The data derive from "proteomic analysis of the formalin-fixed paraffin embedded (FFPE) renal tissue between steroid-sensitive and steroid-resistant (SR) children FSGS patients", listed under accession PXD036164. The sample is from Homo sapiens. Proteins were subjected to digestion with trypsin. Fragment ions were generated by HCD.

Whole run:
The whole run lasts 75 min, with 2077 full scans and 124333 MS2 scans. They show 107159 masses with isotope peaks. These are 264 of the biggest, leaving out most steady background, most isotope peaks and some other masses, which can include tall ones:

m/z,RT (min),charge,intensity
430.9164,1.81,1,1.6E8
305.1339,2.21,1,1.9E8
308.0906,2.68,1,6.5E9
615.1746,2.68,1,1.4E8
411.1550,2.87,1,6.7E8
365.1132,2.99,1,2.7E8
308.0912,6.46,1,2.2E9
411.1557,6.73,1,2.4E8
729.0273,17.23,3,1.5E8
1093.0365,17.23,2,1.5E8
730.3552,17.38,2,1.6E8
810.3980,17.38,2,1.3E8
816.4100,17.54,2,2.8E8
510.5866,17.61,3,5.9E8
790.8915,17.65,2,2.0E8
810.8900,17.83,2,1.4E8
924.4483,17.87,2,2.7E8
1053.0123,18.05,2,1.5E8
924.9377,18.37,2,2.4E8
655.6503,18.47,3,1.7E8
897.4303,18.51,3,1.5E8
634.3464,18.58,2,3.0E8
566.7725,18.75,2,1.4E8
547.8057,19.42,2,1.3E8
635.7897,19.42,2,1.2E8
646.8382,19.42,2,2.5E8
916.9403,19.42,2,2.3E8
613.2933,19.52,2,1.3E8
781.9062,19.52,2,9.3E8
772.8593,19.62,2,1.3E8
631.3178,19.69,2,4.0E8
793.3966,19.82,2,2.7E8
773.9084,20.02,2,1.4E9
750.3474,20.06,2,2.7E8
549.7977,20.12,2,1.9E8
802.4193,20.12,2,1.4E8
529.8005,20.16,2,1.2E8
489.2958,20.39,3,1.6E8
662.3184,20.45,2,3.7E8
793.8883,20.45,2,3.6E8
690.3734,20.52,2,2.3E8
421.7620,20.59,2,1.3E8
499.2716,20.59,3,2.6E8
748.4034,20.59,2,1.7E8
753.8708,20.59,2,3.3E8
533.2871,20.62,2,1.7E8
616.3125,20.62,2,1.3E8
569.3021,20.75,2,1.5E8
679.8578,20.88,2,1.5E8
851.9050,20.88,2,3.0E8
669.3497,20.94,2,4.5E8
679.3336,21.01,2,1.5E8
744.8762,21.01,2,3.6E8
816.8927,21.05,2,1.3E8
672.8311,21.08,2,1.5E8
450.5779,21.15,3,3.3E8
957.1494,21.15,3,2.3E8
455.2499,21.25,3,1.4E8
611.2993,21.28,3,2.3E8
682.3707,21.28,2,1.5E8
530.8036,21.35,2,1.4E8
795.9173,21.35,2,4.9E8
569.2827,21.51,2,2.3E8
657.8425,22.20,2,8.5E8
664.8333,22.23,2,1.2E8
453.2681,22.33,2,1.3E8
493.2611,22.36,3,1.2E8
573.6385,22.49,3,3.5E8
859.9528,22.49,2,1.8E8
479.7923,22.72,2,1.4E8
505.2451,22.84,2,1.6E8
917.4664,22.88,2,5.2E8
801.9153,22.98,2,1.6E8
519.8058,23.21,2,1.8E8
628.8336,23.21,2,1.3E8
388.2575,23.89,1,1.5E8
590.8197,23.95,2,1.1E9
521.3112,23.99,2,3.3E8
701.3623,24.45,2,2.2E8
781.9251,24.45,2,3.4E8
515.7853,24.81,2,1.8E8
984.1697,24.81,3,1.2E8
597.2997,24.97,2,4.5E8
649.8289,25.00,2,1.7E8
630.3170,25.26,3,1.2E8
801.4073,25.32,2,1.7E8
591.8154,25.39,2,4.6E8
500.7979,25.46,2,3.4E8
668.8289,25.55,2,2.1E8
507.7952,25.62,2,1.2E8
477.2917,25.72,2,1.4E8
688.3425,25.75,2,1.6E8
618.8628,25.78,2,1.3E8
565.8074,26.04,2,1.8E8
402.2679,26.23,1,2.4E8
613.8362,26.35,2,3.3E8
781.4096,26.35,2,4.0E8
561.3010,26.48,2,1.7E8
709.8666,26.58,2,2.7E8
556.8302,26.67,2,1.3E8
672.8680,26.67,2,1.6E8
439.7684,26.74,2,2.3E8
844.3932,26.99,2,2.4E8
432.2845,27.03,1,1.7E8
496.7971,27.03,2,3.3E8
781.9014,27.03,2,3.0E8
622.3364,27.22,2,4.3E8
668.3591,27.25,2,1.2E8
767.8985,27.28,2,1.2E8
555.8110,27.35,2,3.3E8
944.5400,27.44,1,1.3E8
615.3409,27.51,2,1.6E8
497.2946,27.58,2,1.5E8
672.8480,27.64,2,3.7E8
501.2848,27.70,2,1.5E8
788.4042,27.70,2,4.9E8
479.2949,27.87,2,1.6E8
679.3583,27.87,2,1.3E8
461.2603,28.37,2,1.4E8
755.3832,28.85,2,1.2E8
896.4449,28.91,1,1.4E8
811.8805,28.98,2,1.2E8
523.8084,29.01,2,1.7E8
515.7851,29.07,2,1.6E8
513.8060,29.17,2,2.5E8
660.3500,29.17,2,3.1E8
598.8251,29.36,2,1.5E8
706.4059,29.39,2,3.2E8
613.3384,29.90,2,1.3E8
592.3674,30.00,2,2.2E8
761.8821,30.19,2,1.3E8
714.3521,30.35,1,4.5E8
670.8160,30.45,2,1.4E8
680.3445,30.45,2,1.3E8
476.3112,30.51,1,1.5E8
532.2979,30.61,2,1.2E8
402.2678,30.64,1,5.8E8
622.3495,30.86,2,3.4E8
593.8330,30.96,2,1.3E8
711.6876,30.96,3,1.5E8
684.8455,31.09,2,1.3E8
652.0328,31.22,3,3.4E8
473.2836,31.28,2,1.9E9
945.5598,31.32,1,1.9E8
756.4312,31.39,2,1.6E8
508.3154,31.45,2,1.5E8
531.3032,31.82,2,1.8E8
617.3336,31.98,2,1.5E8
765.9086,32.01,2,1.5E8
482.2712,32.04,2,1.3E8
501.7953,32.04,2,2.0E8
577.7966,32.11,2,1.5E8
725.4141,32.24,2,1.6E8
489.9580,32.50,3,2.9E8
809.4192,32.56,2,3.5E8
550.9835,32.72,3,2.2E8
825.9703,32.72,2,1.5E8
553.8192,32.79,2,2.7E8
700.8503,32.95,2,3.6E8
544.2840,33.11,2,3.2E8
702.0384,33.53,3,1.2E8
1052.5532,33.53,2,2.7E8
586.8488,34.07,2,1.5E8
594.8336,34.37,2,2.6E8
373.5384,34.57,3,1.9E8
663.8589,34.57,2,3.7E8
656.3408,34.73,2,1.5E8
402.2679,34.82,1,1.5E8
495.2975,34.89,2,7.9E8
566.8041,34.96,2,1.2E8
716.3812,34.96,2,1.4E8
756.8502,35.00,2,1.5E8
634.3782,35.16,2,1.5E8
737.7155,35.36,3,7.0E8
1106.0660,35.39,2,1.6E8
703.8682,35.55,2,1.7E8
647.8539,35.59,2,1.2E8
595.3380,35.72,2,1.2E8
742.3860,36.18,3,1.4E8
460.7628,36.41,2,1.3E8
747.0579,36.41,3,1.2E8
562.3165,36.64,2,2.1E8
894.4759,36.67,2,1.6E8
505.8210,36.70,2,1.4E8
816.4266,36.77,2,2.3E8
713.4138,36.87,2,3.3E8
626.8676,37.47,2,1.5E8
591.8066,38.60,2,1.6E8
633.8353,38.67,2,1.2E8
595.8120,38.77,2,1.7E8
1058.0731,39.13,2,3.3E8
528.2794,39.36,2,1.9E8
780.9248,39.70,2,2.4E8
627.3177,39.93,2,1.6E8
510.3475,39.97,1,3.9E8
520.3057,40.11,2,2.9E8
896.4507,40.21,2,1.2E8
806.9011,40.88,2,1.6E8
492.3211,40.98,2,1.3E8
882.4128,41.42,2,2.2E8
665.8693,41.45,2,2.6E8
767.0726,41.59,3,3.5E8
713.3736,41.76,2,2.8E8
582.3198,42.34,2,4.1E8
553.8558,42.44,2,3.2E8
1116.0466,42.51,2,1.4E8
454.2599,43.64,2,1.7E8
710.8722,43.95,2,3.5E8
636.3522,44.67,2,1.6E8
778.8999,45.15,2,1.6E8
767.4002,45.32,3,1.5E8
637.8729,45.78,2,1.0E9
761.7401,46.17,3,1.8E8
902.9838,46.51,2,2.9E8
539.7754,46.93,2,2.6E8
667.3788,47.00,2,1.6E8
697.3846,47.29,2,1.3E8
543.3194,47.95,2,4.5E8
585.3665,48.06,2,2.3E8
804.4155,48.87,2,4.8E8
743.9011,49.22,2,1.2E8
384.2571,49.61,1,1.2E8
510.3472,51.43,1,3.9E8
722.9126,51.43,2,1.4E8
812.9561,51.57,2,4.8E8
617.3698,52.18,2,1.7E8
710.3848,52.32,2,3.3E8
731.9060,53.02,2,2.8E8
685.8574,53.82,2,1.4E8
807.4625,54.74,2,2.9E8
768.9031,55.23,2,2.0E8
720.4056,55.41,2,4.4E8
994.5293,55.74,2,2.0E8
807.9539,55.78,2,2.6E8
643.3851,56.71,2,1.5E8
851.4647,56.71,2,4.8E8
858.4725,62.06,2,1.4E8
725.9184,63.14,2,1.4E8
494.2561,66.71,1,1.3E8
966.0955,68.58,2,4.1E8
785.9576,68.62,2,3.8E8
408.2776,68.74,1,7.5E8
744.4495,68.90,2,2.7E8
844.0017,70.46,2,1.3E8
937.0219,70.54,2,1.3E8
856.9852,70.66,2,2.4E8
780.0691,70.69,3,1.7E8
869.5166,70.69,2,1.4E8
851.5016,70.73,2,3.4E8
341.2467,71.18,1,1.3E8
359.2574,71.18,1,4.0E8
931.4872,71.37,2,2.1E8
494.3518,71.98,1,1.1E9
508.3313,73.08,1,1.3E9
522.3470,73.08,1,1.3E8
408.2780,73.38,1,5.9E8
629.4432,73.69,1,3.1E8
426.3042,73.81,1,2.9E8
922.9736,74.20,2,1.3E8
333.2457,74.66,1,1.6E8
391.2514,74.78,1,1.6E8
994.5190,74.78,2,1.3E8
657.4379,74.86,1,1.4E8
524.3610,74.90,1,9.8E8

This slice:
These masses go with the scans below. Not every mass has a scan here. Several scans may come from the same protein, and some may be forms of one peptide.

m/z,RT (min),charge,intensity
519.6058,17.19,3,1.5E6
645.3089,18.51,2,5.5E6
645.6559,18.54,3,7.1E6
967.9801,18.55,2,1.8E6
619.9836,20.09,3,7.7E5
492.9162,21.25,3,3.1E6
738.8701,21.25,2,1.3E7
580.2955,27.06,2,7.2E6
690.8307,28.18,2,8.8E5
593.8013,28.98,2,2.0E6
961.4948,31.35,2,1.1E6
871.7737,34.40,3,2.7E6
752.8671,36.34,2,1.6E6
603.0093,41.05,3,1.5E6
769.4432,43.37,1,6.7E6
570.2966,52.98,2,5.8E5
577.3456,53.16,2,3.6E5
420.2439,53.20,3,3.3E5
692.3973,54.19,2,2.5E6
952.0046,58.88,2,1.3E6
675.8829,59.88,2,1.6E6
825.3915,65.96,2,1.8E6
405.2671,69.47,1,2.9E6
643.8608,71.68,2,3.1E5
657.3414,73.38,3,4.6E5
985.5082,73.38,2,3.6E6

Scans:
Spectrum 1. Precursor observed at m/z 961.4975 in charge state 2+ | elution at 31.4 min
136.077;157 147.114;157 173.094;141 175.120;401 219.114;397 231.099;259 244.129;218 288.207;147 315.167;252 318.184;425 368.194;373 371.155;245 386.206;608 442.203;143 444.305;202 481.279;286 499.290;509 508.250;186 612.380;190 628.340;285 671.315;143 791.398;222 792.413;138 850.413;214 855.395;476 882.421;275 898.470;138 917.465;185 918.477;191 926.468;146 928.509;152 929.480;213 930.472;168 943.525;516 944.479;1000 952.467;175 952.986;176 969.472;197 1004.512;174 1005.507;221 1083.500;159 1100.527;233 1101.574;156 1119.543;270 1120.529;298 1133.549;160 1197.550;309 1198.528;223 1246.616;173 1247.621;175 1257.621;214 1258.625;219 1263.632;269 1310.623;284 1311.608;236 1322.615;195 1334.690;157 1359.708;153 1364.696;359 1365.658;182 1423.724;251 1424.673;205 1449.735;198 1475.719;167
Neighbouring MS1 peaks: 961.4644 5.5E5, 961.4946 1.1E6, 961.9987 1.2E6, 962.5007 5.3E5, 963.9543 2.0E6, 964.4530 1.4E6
Candidate: TAAAAIILNNNPSYM[+15.9949]DVK (prob. 0.99)
Protein: Microsomal triglyceride transfer protein large subunit (MTTP, P55157)
What each peak is: 136.08 Y immonium; 147.11 y1; 173.09 b2; 244.13 b3; 315.17 b4; 368.19 b5-H2O; 386.21 b5; 481.28 b6-H2O; 499.29 b6; 508.25 y4; 612.38 b7; 671.32 y5; 791.40 y7-CH4SO; 855.40 y7; 952.47 precursor-H2O(2+); 952.99 precursor-NH3(2+); 1083.50 y9; 1197.55 y10; 1246.62 y11-CH4SO; 1247.62 y11-CH4SO+i; 1310.62 y11; 1359.71 y12-CH4SO; 1423.72 y12

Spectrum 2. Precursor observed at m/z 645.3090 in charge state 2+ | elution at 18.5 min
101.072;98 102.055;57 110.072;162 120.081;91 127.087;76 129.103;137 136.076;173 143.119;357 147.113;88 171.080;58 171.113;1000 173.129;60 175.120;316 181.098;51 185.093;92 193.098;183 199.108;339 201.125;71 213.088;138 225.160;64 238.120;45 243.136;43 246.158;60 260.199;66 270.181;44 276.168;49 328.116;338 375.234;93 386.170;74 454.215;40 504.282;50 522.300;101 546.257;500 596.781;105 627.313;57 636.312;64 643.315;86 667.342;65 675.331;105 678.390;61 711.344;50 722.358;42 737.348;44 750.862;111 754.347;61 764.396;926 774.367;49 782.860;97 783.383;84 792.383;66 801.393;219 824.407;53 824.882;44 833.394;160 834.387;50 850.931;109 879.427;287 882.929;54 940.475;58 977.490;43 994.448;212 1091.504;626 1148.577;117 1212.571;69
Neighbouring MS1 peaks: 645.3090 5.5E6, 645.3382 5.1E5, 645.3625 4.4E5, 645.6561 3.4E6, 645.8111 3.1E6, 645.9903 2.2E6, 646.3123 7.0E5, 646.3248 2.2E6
Candidate: PTPDDPYEVTR (prob. 0.99)
Protein: N-acyl-aromatic-L-amino acid amidohydrolase (carboxylate-forming) (ACY3, Q96HD9)
What each peak is: 102.06 E immonium; 136.08 Y immonium; 171.11 a2; 173.13 internal VT-CO; 175.12 y1; 181.10 b2-H2O; 185.09 internal PD-CO; 199.11 b2; 201.13 internal VT; 213.09 internal PD; 276.17 y2; 328.12 internal PDD; 375.23 y3; 504.28 y4; 546.26 y9(2+); 596.78 y10(2+); 667.34 y5; 764.40 y6; 879.43 y7; 994.45 y8; 1091.50 y9

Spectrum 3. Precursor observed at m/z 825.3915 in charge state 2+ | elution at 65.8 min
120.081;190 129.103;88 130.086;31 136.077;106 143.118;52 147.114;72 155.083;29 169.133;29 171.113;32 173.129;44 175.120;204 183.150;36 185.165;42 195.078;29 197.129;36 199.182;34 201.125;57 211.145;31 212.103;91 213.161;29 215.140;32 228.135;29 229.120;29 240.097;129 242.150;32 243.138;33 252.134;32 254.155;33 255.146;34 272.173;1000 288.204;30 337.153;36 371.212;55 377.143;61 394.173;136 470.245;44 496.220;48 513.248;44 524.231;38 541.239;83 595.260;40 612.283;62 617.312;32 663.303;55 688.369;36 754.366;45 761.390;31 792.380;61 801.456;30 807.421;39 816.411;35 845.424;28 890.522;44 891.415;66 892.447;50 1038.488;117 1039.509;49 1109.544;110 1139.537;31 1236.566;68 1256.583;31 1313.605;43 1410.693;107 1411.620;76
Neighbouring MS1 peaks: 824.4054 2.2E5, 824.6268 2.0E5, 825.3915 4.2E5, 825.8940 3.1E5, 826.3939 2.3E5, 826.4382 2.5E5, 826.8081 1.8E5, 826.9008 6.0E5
Candidate: [+27.9949]-NPPGFAFVEFEDPR (prob. 0.90)
Protein: Serine/arginine-rich splicing factor 7 (SRSF7, Q16629) (or a close relative)
What each peak is: 120.08 F immonium; 155.08 internal PG; 175.12 y1; 201.13 internal VE-CO; 212.10 a2; 229.12 internal VE; 240.10 b2; 252.13 internal PPG; 255.15 y2-NH3; 272.17 y2; 337.15 b3; 377.14 b4-NH3; 394.17 b4; 513.25 a5; 541.24 b5; 595.26 b6-NH3; 612.28 b6; 617.31 internal PPGFAF; 663.30 y5; 754.37 y13(2+); 891.42 y7; 1038.49 y8; 1109.54 y9; 1256.58 y10; 1313.61 y11; 1410.69 y12

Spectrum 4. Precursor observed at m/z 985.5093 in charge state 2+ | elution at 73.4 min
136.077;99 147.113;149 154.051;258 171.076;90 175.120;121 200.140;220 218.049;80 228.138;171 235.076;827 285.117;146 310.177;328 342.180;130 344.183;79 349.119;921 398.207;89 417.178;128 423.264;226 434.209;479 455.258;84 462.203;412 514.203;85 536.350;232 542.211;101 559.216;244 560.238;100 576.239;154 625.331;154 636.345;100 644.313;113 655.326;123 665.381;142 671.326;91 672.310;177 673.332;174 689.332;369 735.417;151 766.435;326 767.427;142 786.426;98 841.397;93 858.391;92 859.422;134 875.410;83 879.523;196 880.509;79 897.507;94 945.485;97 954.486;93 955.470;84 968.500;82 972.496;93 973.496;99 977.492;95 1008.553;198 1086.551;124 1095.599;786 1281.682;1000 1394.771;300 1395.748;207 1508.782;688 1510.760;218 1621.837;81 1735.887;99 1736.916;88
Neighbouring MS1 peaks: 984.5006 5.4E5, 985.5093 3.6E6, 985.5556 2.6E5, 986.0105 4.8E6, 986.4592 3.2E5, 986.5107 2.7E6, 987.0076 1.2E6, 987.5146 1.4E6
Candidate: SM[+15.9949]NINLWSEITELLYK (prob. 0.99)
Protein: Leucine-rich PPR motif-containing protein, mitochondrial (LRPPRC, P42704)
What each peak is: 136.08 Y immonium; 147.11 y1; 171.08 b2-CH4SO; 235.08 b2; 310.18 y2; 342.18 internal NIN; 344.18 internal EIT; 349.12 b3; 398.21 b4-CH4SO; 423.26 y3; 434.21 a4; 462.20 b4; 536.35 y4; 559.22 b5-NH3; 576.24 b5; 625.33 b6-CH4SO; 665.38 y5; 671.33 b6-H2O; 672.31 b6-NH3; 689.33 b6; 766.44 y6; 858.39 b7-NH3; 875.41 b7; 879.52 y7; 1008.55 y8; 1095.60 y9; 1281.68 y10; 1394.77 y11; 1508.78 y12

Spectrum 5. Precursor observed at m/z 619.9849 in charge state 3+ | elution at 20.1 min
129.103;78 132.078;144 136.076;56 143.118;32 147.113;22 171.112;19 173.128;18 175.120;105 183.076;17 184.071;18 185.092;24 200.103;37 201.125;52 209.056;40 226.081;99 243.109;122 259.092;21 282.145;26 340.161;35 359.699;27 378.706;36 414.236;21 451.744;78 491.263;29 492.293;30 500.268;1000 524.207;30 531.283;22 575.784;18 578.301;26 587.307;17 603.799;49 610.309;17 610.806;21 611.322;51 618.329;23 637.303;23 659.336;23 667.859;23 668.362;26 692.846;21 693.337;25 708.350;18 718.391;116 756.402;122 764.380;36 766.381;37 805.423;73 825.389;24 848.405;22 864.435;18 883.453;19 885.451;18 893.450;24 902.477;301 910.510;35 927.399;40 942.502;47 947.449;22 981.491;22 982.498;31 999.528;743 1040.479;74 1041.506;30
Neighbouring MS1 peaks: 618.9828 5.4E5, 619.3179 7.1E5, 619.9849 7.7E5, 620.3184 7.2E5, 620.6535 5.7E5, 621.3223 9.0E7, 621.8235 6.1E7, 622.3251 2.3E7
Candidate: [+27.9949]-TEAGHLAGTVHPQLQDR (prob. 0.35)
Protein: N-acyl-aromatic-L-amino acid amidohydrolase (carboxylate-forming) (ACY3, Q96HD9), if the peptide is right
What each peak is: 175.12 y1; 259.09 b2; 378.71 y6(2+); 524.21 b5; 531.28 y4; 611.32 y11(2+); 637.30 b6; 659.34 y5; 667.86 y12(2+); 668.36 y12(2+)+i; 756.40 y6; 848.41 b9-H2O; 893.45 y7; 947.45 b10-H2O

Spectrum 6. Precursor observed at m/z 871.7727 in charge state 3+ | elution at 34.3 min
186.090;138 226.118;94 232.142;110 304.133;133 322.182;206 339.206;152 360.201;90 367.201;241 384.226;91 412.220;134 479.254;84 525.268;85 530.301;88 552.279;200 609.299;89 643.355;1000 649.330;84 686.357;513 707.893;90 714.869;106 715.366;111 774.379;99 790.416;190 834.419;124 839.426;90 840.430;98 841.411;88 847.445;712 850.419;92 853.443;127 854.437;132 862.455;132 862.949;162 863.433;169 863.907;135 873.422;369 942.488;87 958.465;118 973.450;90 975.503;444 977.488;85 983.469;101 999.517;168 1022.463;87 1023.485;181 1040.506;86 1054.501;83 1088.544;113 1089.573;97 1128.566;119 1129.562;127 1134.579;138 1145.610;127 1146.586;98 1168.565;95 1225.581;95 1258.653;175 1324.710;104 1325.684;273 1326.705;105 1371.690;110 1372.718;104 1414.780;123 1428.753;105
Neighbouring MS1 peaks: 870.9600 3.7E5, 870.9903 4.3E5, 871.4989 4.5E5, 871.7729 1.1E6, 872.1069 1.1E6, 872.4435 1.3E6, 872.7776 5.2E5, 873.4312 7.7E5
Candidate: GPSGLP[+15.9949]GSP[+15.9949]GPP[+15.9949]GPP[+15.9949]GIQGPAGLDGLDGK (prob. 0.30)
Protein: Collagen alpha-1(XVI) chain (COL16A1, Q07092), if the peptide is right
What each peak is: 384.23 a5; 412.22 b5; 525.27 b6; 774.38 y17-NH3(2+); 839.43 y18(2+); 942.49 y10; 999.52 y11

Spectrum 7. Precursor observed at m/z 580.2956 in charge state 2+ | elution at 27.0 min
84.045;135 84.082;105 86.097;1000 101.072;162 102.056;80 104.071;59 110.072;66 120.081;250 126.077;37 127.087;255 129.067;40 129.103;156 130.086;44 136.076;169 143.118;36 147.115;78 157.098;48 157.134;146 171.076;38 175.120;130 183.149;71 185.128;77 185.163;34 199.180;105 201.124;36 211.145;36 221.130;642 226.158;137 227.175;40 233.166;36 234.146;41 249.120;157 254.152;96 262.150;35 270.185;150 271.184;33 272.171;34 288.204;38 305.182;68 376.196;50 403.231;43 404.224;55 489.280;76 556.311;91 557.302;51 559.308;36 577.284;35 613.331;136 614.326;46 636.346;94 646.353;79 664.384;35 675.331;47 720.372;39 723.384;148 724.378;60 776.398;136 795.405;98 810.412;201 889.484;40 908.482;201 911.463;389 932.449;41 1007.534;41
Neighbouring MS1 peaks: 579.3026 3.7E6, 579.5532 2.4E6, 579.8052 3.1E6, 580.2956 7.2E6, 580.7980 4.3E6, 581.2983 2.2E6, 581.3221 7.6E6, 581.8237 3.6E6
Candidate: TFTSSFLNSR (prob. 0.99)
Protein: N-acyl-aromatic-L-amino acid amidohydrolase (carboxylate-forming) (ACY3, Q96HD9)
What each peak is: 86.10 L/I immonium; 120.08 F immonium; 175.12 y1; 221.13 a2; 249.12 b2; 262.15 y2; 376.20 y3; 489.28 y4; 636.35 y5; 723.38 y6; 810.41 y7; 911.46 y8

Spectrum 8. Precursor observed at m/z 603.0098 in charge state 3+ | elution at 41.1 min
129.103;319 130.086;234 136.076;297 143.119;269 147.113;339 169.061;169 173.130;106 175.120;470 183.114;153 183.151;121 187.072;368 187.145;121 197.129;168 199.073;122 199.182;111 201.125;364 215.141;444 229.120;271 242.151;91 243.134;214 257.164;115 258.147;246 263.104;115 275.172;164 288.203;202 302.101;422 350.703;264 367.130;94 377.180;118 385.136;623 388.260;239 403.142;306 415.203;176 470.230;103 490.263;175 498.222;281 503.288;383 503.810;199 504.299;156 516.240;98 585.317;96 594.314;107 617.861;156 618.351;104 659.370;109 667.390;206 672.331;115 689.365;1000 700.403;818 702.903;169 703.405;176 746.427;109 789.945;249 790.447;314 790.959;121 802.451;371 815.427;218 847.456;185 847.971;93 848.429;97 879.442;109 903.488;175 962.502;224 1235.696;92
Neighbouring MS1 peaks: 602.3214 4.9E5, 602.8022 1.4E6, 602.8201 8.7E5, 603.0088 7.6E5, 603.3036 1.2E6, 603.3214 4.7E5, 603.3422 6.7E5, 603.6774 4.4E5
Candidate: LDSSAVLDTGK[+14.0157]YVGLVR (prob. 0.70)
Protein: Leucine-rich PPR motif-containing protein, mitochondrial (LRPPRC, P42704), if the peptide is right
What each peak is: 136.08 Y immonium; 175.12 y1; 201.13 a2; 229.12 b2; 257.16 y2-NH3; 503.81 y9(2+); 617.86 y11(2+); 667.39 y12(2+); 702.90 y13(2+); 703.41 y13(2+)+i; 746.43 y14(2+); 789.95 y15(2+); 790.45 y15(2+)+i; 847.46 y16(2+)

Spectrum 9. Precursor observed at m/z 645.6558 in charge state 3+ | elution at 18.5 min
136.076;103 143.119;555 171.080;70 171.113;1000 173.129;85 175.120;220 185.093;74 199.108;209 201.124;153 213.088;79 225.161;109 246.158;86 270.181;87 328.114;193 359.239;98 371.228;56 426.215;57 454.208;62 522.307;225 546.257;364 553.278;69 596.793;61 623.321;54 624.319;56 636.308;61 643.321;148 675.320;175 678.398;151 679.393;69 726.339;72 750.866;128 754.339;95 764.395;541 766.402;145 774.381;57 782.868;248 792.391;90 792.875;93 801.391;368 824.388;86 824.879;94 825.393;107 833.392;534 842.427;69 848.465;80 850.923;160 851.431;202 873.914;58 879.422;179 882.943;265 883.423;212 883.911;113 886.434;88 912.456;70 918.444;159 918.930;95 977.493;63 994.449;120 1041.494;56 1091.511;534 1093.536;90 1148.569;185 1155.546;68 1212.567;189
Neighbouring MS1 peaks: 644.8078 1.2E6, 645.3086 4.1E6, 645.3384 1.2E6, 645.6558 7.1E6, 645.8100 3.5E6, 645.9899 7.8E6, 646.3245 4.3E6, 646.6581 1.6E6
Candidate: VAVTGGTHGNEM[+15.9949]SGVYLAR (prob. 0.99)
Protein: N-acyl-aromatic-L-amino acid amidohydrolase (carboxylate-forming) (ACY3, Q96HD9)
What each peak is: 136.08 Y immonium; 143.12 a2; 171.11 b2; 173.13 internal VT-CO; 175.12 y1; 201.12 internal VT; 246.16 y2; 270.18 b3; 359.24 y3; 371.23 b4; 522.31 y4; 624.32 precursor-CH4SO(3+); 643.32 y12-CH4SO(2+); 675.32 y12(2+); 678.40 y6; 750.87 y15-CH4SO(2+); 754.34 y14(2+); 782.87 y15(2+); 801.39 y16-CH4SO(2+); 824.39 y16-H2O(2+); 824.88 y16-NH3(2+); 833.39 y16(2+); 848.47 y8-CH4SO; 873.91 y17-H2O(2+); 912.46 y8; 918.44 y18(2+); 1041.49 y9; 1148.57 y11-CH4SO; 1155.55 y10; 1212.57 y11

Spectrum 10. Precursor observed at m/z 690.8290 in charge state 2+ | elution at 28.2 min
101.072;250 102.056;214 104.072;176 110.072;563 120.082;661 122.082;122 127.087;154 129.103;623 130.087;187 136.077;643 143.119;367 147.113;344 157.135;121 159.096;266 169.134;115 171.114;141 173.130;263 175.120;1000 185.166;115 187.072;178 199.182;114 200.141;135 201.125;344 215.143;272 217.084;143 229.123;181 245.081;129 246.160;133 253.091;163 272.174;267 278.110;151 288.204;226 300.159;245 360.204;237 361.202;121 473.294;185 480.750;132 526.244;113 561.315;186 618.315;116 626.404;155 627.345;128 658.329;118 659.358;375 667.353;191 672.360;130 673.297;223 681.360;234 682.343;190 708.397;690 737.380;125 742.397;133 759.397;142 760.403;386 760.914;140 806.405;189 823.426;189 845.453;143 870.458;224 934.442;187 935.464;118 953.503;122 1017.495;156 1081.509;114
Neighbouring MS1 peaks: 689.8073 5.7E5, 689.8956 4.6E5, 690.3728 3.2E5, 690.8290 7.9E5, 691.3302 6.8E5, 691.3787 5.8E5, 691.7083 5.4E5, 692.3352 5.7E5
Candidate: DAIM[+15.9949]QM[+15.9949]WLNAR (prob. 0.99)
Protein: Plasmalemma vesicle-associated protein (PLVAP, Q9BX97)
What each peak is: 101.07 Q immonium; 175.12 y1; 187.07 b2; 246.16 y2; 300.16 b3; 360.20 y3; 473.29 y4; 659.36 y5; 806.41 y6; 934.44 y7; 1081.51 y8

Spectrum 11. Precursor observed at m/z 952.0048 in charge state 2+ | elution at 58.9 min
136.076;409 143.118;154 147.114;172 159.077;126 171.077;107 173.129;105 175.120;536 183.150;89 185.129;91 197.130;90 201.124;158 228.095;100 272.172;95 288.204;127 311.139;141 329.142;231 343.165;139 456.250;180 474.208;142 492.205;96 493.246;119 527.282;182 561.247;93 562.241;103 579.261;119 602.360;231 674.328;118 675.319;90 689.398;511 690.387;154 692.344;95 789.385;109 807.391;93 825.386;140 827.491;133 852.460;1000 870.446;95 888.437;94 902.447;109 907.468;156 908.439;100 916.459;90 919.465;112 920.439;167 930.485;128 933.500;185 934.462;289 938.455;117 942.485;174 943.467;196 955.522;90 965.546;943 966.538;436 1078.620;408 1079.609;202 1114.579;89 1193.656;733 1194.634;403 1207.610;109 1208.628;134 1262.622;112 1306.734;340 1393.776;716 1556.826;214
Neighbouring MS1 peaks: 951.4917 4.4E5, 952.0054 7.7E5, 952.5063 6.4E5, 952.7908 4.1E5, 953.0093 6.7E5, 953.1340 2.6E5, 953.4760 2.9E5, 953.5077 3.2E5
Candidate: SASTYSLDILYSGSGILR (prob. 0.99)
Protein: Microsomal triglyceride transfer protein large subunit (MTTP, P55157)
What each peak is: 136.08 Y immonium; 159.08 b2; 173.13 internal SL-CO; 175.12 y1; 201.12 internal SL; 228.10 b3-H2O; 288.20 y2; 329.14 b4-H2O; 492.21 b5-H2O; 602.36 y6; 689.40 y7; 852.46 y8; 920.44 b9-H2O; 938.46 b9; 965.55 y9; 1078.62 y10; 1193.66 y11; 1306.73 y12; 1393.78 y13; 1556.83 y14

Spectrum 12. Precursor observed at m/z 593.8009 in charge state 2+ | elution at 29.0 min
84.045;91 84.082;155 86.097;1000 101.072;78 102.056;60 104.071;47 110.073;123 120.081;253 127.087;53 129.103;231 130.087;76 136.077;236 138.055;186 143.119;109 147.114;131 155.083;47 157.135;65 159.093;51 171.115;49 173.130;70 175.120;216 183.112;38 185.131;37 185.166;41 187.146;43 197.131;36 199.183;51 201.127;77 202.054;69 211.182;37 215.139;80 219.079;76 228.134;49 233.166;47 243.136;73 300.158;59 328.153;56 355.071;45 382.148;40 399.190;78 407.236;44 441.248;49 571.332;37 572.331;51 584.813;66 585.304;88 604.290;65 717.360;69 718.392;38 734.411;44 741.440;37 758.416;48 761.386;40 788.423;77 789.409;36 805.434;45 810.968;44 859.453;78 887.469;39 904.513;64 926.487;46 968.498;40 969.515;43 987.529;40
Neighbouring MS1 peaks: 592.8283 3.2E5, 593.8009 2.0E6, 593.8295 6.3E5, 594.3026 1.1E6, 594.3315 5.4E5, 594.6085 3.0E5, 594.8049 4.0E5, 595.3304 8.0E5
Candidate: AM[+15.9949]YAVDLM[+15.9949]LK (prob. 0.99)
Protein: Tubulin--tyrosine ligase-like protein 12 (TTLL12, Q14166)
What each peak is: 84.08 K-NH3 immonium; 86.10 L/I immonium; 129.10 y1-H2O; 130.09 y1-NH3; 136.08 Y immonium; 147.11 y1; 155.08 b2-CH4SO; 219.08 b2; 382.15 b3; 407.24 y3; 734.41 y6; 788.42 y7-NH3; 805.43 y7; 904.51 y8-CH4SO; 968.50 y8

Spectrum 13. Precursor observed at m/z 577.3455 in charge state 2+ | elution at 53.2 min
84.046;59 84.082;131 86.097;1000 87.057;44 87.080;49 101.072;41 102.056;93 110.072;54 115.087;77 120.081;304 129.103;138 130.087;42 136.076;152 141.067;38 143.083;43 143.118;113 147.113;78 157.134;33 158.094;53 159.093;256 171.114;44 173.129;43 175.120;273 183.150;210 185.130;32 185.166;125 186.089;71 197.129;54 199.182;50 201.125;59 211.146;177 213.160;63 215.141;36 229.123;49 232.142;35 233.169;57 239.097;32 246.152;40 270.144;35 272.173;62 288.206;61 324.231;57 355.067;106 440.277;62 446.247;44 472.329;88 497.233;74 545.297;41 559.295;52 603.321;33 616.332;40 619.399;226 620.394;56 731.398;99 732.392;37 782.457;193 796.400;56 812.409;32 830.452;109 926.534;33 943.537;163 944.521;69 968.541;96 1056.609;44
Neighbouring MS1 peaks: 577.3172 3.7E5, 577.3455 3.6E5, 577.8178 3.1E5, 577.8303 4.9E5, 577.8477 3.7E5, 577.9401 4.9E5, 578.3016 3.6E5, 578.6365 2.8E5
Candidate: PLLVQELWR (prob. 0.98)
Protein: Ras-interacting protein 1 (RASIP1, Q5U651)
What each peak is: 84.05 E-H2O immonium; 86.10 L/I immonium; 101.07 Q immonium; 102.06 E immonium; 158.09 y1-NH3; 159.09 W immonium; 175.12 y1; 183.15 a2; 211.15 b2; 324.23 b3; 603.32 y4; 830.45 y6; 943.54 y7; 1056.61 y8

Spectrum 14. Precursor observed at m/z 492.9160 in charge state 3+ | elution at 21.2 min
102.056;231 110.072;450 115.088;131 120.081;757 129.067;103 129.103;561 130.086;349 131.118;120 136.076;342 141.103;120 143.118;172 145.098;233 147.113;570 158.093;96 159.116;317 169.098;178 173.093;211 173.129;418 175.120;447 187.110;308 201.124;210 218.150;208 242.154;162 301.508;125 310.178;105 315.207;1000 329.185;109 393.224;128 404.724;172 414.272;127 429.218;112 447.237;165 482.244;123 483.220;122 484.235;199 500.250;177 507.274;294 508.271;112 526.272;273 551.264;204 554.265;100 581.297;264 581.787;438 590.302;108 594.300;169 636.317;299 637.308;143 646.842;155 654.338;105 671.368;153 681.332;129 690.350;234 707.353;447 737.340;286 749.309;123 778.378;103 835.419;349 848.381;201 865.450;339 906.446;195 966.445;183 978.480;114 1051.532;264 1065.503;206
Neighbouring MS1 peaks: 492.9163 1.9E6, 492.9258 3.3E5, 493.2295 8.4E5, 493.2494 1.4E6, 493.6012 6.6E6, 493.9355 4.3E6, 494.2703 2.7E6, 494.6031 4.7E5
Candidate: TAAANAAAGAAENAFR (prob. 0.99)
Protein: Secretory carrier-associated membrane protein 3 (SCAMP3, O14828)
What each peak is: 102.06 E immonium; 120.08 F immonium; 145.10 a2; 158.09 y1-NH3; 173.09 b2; 175.12 y1; 393.22 y3; 429.22 b5; 482.24 b6-H2O; 483.22 b6-NH3; 500.25 b6; 507.27 y4; 554.27 b7-NH3; 581.79 y12(2+); 636.32 y5; 681.33 b9-H2O; 707.35 y6; 778.38 y7; 835.42 y8; 906.45 y9

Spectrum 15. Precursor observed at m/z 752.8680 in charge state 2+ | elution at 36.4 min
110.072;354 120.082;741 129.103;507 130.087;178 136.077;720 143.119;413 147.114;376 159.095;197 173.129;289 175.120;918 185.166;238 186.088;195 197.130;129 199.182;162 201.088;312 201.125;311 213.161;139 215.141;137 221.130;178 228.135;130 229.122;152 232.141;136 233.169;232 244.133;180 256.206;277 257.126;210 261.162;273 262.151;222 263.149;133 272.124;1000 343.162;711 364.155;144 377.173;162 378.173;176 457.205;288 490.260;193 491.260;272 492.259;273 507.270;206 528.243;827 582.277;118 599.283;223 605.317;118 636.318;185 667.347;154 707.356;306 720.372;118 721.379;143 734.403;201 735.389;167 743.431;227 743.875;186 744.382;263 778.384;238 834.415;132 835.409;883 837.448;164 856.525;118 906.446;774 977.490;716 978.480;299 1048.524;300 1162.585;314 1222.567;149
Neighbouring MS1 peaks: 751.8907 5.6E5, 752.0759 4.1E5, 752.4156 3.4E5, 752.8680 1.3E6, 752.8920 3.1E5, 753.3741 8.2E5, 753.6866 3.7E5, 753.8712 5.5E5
Relative to scan 14, this peptide measures about 28.00 Da heavier. Shared peaks include scan 14's y1, y4, y5, y6, y7, y8 and y9. Shifted by that mass: scan 14's b2 to 201.09, b5 to 457.21, b6 to 528.24.
Candidate: [+27.9949]-TAAANAAAGAAENAFR (prob. 0.90)
Protein: Secretory carrier-associated membrane protein 3 (SCAMP3, O14828)
What each peak is: 120.08 F immonium; 175.12 y1; 186.09 internal AN; 201.09 b2; 244.13 a3; 257.13 internal AAN; 272.12 b3; 343.16 b4; 457.21 b5; 507.27 y4; 528.24 b6; 599.28 b7; 636.32 y5; 707.36 y6; 778.38 y7; 835.41 y8; 906.45 y9; 977.49 y10; 1048.52 y11

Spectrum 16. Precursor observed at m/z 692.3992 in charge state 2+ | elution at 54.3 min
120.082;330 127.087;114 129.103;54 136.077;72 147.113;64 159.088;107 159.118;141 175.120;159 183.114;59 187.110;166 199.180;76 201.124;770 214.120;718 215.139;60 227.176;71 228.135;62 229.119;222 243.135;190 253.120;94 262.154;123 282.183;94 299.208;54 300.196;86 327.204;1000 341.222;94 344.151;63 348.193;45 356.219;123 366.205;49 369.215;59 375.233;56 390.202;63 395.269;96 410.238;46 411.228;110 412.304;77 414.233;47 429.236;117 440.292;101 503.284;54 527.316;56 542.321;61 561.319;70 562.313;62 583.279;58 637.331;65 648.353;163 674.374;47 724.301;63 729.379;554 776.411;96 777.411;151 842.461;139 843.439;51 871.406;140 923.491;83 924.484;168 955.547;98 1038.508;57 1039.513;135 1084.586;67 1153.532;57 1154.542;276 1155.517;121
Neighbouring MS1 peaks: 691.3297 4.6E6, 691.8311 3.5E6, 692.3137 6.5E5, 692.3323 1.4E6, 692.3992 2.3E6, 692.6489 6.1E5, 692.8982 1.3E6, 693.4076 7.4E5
Candidate: SVLELIPELNEK (prob. 0.99)
Protein: Leucine-rich PPR motif-containing protein, mitochondrial (LRPPRC, P42704)
What each peak is: 129.10 y1-H2O; 147.11 y1; 187.11 b2; 282.18 b3-H2O; 300.20 b3; 390.20 y3; 411.23 b4-H2O; 429.24 b4; 503.28 y4; 542.32 b5; 729.38 y6; 842.46 y7; 955.55 y8; 1084.59 y9
Probable co-eluting peptide: DLDDFQSWLSR, 2+, precursor 691.33. Ions: 175.12 y1; 229.12 b2; 262.15 y2; 375.23 y3; 561.32 y4; 648.35 y5; 776.41 y6; 1038.51 y8; 1153.53 y9

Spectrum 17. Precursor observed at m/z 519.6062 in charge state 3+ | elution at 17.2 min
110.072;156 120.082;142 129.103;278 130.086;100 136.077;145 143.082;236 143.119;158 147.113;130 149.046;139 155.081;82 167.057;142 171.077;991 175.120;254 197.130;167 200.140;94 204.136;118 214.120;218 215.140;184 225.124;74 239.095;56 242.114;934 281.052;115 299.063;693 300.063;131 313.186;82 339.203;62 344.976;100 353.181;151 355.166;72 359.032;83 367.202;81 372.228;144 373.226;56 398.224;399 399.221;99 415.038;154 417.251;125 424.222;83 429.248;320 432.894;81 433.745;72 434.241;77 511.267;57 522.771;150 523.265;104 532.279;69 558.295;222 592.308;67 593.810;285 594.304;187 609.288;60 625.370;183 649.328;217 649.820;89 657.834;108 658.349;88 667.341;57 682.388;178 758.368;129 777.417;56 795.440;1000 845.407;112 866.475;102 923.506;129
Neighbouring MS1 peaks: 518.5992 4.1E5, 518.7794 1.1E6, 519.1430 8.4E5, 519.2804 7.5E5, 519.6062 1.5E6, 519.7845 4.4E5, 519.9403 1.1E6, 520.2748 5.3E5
Candidate: [+57.0215]-GGLGGKM[+15.9949]NSGPPGLGGK (prob. 0.35)
Protein: Ribosome biogenesis regulatory protein homolog (RRS1, Q15050), if the peptide is right
What each peak is: 129.10 y1-H2O; 130.09 y1-NH3; 147.11 y1; 204.14 y2; 313.19 y7(2+); 625.37 y7; 682.39 y8

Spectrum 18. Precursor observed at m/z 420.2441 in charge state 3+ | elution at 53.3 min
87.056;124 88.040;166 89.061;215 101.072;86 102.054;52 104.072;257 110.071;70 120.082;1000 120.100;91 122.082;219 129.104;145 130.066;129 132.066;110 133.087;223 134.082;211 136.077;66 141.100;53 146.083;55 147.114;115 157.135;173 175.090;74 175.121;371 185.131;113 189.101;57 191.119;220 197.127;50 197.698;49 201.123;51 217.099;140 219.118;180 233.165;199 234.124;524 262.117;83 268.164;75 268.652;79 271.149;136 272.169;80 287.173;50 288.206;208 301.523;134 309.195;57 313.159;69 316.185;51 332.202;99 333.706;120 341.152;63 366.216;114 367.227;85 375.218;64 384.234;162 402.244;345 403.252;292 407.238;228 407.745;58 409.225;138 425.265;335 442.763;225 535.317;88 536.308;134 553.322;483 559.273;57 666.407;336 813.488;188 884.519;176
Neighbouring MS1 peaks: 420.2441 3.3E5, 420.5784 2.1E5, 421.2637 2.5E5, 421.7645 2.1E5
Candidate: NFLAFIQHLR (prob. 0.99)
Protein: Microsomal triglyceride transfer protein large subunit (MTTP, P55157)
What each peak is: 87.06 a1; 101.07 Q immonium; 110.07 H immonium; 120.08 F immonium; 157.14 internal LA-CO; 175.12 y1; 185.13 internal LA; 234.12 a2; 262.12 b2; 268.65 y4-NH3(2+); 288.21 y2; 332.20 internal FLA; 333.71 y5(2+); 407.24 y6(2+); 425.27 y3; 442.76 y7(2+); 535.32 y4-H2O; 536.31 y4-NH3; 553.32 y4; 666.41 y5; 813.49 y6; 884.52 y7

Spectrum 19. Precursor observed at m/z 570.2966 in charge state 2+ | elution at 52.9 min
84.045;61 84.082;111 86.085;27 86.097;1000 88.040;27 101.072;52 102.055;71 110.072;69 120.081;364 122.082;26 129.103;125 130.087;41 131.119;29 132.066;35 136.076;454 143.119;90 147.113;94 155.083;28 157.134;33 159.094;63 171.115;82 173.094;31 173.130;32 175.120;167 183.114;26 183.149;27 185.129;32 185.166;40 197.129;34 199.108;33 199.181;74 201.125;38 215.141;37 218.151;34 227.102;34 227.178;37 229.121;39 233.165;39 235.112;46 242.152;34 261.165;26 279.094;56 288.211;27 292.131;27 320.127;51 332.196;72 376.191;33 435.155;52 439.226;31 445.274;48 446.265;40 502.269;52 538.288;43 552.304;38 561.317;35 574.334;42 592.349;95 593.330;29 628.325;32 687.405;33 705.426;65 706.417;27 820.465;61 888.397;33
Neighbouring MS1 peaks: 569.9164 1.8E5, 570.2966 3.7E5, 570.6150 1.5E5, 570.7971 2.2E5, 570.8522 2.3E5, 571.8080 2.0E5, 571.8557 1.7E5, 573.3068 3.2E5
Candidate: [+27.9949]-GAYDIFLNAK (prob. 0.85)
Protein: Leucine-rich PPR motif-containing protein, mitochondrial (LRPPRC, P42704)
What each peak is: 84.08 K-NH3 immonium; 86.10 L/I immonium; 88.04 D immonium; 120.08 F immonium; 129.10 y1-H2O; 130.09 y1-NH3; 136.08 Y immonium; 147.11 y1; 201.13 y2-NH3; 218.15 y2; 229.12 internal DI; 235.11 internal AY; 292.13 a3; 320.13 b3; 332.20 y3; 376.19 internal DIF; 435.16 b4; 445.27 y4; 592.35 y5; 705.43 y6; 820.47 y7

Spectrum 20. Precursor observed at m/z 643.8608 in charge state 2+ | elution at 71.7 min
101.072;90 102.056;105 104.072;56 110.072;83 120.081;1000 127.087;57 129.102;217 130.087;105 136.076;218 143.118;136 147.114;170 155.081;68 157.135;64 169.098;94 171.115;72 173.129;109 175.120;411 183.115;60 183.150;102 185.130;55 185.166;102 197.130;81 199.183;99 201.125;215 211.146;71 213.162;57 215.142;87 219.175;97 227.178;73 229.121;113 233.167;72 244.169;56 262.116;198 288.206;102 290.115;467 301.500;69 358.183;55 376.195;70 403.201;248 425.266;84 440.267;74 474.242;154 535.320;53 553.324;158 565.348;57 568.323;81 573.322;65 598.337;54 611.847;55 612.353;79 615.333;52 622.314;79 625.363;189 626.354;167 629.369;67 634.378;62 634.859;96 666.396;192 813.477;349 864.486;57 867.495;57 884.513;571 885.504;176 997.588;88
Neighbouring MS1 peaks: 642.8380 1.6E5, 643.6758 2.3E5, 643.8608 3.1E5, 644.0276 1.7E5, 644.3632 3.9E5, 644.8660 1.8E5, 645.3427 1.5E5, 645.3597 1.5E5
Against scan 18, the neutral mass is about 28.00 Da heavier. The peaks in common include that scan's y1, y2, y3, y4, y5, y6 and y7. Moved by the same mass: that scan's b2 to 290.12.
Candidate: [+27.9949]-NFLAFIQHLR (prob. 0.90)
Protein: Microsomal triglyceride transfer protein large subunit (MTTP, P55157)
What each peak is: 101.07 Q immonium; 110.07 H immonium; 120.08 F immonium; 157.14 internal LA-CO; 175.12 y1; 185.13 internal LA; 262.12 a2; 288.21 y2; 290.12 b2; 403.20 b3; 425.27 y3; 474.24 b4; 553.32 y4; 634.86 precursor-H2O(2+); 666.40 y5; 813.48 y6; 867.50 y7-NH3; 884.51 y7; 997.59 y8

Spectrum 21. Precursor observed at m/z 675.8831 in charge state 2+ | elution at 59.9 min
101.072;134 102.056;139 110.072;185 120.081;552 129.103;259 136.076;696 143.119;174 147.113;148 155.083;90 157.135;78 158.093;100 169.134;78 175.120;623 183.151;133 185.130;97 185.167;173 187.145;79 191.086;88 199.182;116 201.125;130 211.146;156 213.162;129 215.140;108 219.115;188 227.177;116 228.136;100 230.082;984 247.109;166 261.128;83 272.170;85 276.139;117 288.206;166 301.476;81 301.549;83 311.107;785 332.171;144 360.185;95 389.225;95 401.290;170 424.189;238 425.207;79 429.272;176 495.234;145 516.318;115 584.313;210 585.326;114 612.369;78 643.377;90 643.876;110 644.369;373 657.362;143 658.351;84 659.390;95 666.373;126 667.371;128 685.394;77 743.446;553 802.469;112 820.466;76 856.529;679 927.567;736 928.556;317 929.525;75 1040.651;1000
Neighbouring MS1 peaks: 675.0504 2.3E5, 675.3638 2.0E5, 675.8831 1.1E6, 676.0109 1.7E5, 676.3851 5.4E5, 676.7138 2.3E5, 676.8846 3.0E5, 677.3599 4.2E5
Candidate: YM[+15.9949]LAIVQDILR (prob. 0.99)
Protein: Microsomal triglyceride transfer protein large subunit (MTTP, P55157)
What each peak is: 101.07 Q immonium; 136.08 Y immonium; 157.14 internal LA-CO; 158.09 y1-NH3; 175.12 y1; 185.13 internal LA; 185.17 internal IV-CO; 199.18 internal IL-CO; 213.16 internal IV; 227.18 internal IL; 228.14 internal VQ; 247.11 b2-CH4SO; 261.13 internal M[+15.9949]L; 288.21 y2; 311.11 b2; 401.29 y3; 424.19 b3; 495.23 b4; 516.32 y4; 643.88 precursor-CH4SO(2+); 644.37 y5; 667.37 precursor-NH3(2+); 743.45 y6; 856.53 y7; 927.57 y8; 1040.65 y9

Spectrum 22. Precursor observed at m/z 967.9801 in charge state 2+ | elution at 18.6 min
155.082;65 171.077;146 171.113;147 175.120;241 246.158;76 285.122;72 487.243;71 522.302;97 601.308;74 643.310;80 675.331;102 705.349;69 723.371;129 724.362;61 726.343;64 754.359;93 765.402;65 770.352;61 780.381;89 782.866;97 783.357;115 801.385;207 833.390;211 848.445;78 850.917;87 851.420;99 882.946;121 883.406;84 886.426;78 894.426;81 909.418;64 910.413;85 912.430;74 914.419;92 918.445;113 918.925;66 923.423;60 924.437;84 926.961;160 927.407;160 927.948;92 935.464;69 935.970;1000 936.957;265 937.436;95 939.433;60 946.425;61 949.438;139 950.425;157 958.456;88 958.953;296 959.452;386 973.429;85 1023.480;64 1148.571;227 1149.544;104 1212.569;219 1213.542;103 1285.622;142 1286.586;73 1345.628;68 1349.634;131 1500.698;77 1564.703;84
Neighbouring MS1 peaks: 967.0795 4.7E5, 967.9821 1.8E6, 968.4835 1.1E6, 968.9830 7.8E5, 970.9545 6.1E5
Same neutral mass as scan 9, in a different charge state and at about the same time. Shared peaks include that scan's b2, y1, y2, y4, y11, y15(2+), y16(2+) and y18(2+).
Candidate: VAVTGGTHGNEM[+15.9949]SGVYLAR (prob. 0.99)
Protein: N-acyl-aromatic-L-amino acid amidohydrolase (carboxylate-forming) (ACY3, Q96HD9)
What each peak is: 171.11 b2; 175.12 y1; 246.16 y2; 522.30 y4; 723.37 b8; 754.36 y14(2+); 782.87 y15(2+); 801.39 y16-CH4SO(2+); 833.39 y16(2+); 918.45 y18(2+); 959.45 precursor-NH3(2+); 1023.48 b11; 1148.57 y11-CH4SO; 1212.57 y11; 1349.63 y12; 1564.70 y15

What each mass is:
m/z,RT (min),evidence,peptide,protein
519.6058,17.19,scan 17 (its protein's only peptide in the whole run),[+57.0215]-GGLGGKM[+15.9949]NSGPPGLGGK (only a guess),"RRS1, if the peptide is right (rests on one peptide)"
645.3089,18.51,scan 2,PTPDDPYEVTR,ACY3
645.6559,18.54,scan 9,VAVTGGTHGNEM[+15.9949]SGVYLAR,ACY3
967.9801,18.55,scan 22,VAVTGGTHGNEM[+15.9949]SGVYLAR,ACY3
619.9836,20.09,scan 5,[+27.9949]-TEAGHLAGTVHPQLQDR (only a guess),"ACY3, if the peptide is right"
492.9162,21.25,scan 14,TAAANAAAGAAENAFR,SCAMP3
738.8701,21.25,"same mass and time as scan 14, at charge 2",TAAANAAAGAAENAFR,SCAMP3
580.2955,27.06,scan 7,TFTSSFLNSR,ACY3
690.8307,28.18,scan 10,DAIM[+15.9949]QM[+15.9949]WLNAR,PLVAP
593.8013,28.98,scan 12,AM[+15.9949]YAVDLM[+15.9949]LK,TTLL12
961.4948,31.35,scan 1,TAAAAIILNNNPSYM[+15.9949]DVK,MTTP
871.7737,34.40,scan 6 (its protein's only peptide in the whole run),GPSGLP[+15.9949]GSP[+15.9949]GPP[+15.9949]GPP[+15.9949]GIQGPAGLDGLDGK (only a guess),"COL16A1, if the peptide is right (rests on one peptide)"
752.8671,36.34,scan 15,[+27.9949]-TAAANAAAGAAENAFR,SCAMP3
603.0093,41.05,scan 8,LDSSAVLDTGK[+14.0157]YVGLVR (uncertain),"LRPPRC, if the peptide is right"
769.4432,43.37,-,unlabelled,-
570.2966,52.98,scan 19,[+27.9949]-GAYDIFLNAK,LRPPRC
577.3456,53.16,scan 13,PLLVQELWR,RASIP1
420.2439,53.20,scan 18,NFLAFIQHLR,MTTP
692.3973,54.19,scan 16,SVLELIPELNEK,LRPPRC
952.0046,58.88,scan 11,SASTYSLDILYSGSGILR,MTTP
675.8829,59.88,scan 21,YM[+15.9949]LAIVQDILR,MTTP
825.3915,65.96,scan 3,[+27.9949]-NPPGFAFVEFEDPR,SRSF7 (or a close relative)
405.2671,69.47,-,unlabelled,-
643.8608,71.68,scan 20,[+27.9949]-NFLAFIQHLR,MTTP
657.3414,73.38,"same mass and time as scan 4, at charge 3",SM[+15.9949]NINLWSEITELLYK,LRPPRC
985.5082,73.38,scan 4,SM[+15.9949]NINLWSEITELLYK,LRPPRC

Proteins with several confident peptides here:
- Scans 1, 11, 18, 20 and 21: 4 peptides of Microsomal triglyceride transfer protein large subunit (MTTP, P55157). These scans cover residues 328-337, 541-558, 574-584 and 627-644 of its 894 residues.
- Scans 2, 7, 9 and 22: 3 peptides of N-acyl-aromatic-L-amino acid amidohydrolase (carboxylate-forming) (ACY3, Q96HD9). These scans cover residues 14-32 and 72-92 of its 319 residues. Scan 5 may belong here too.
- Scans 4, 16 and 19: 3 peptides of Leucine-rich PPR motif-containing protein, mitochondrial (LRPPRC, P42704). These scans cover residues 551-566, 1050-1059 and 1306-1317 of its 1394 residues. Scan 8 may belong here too.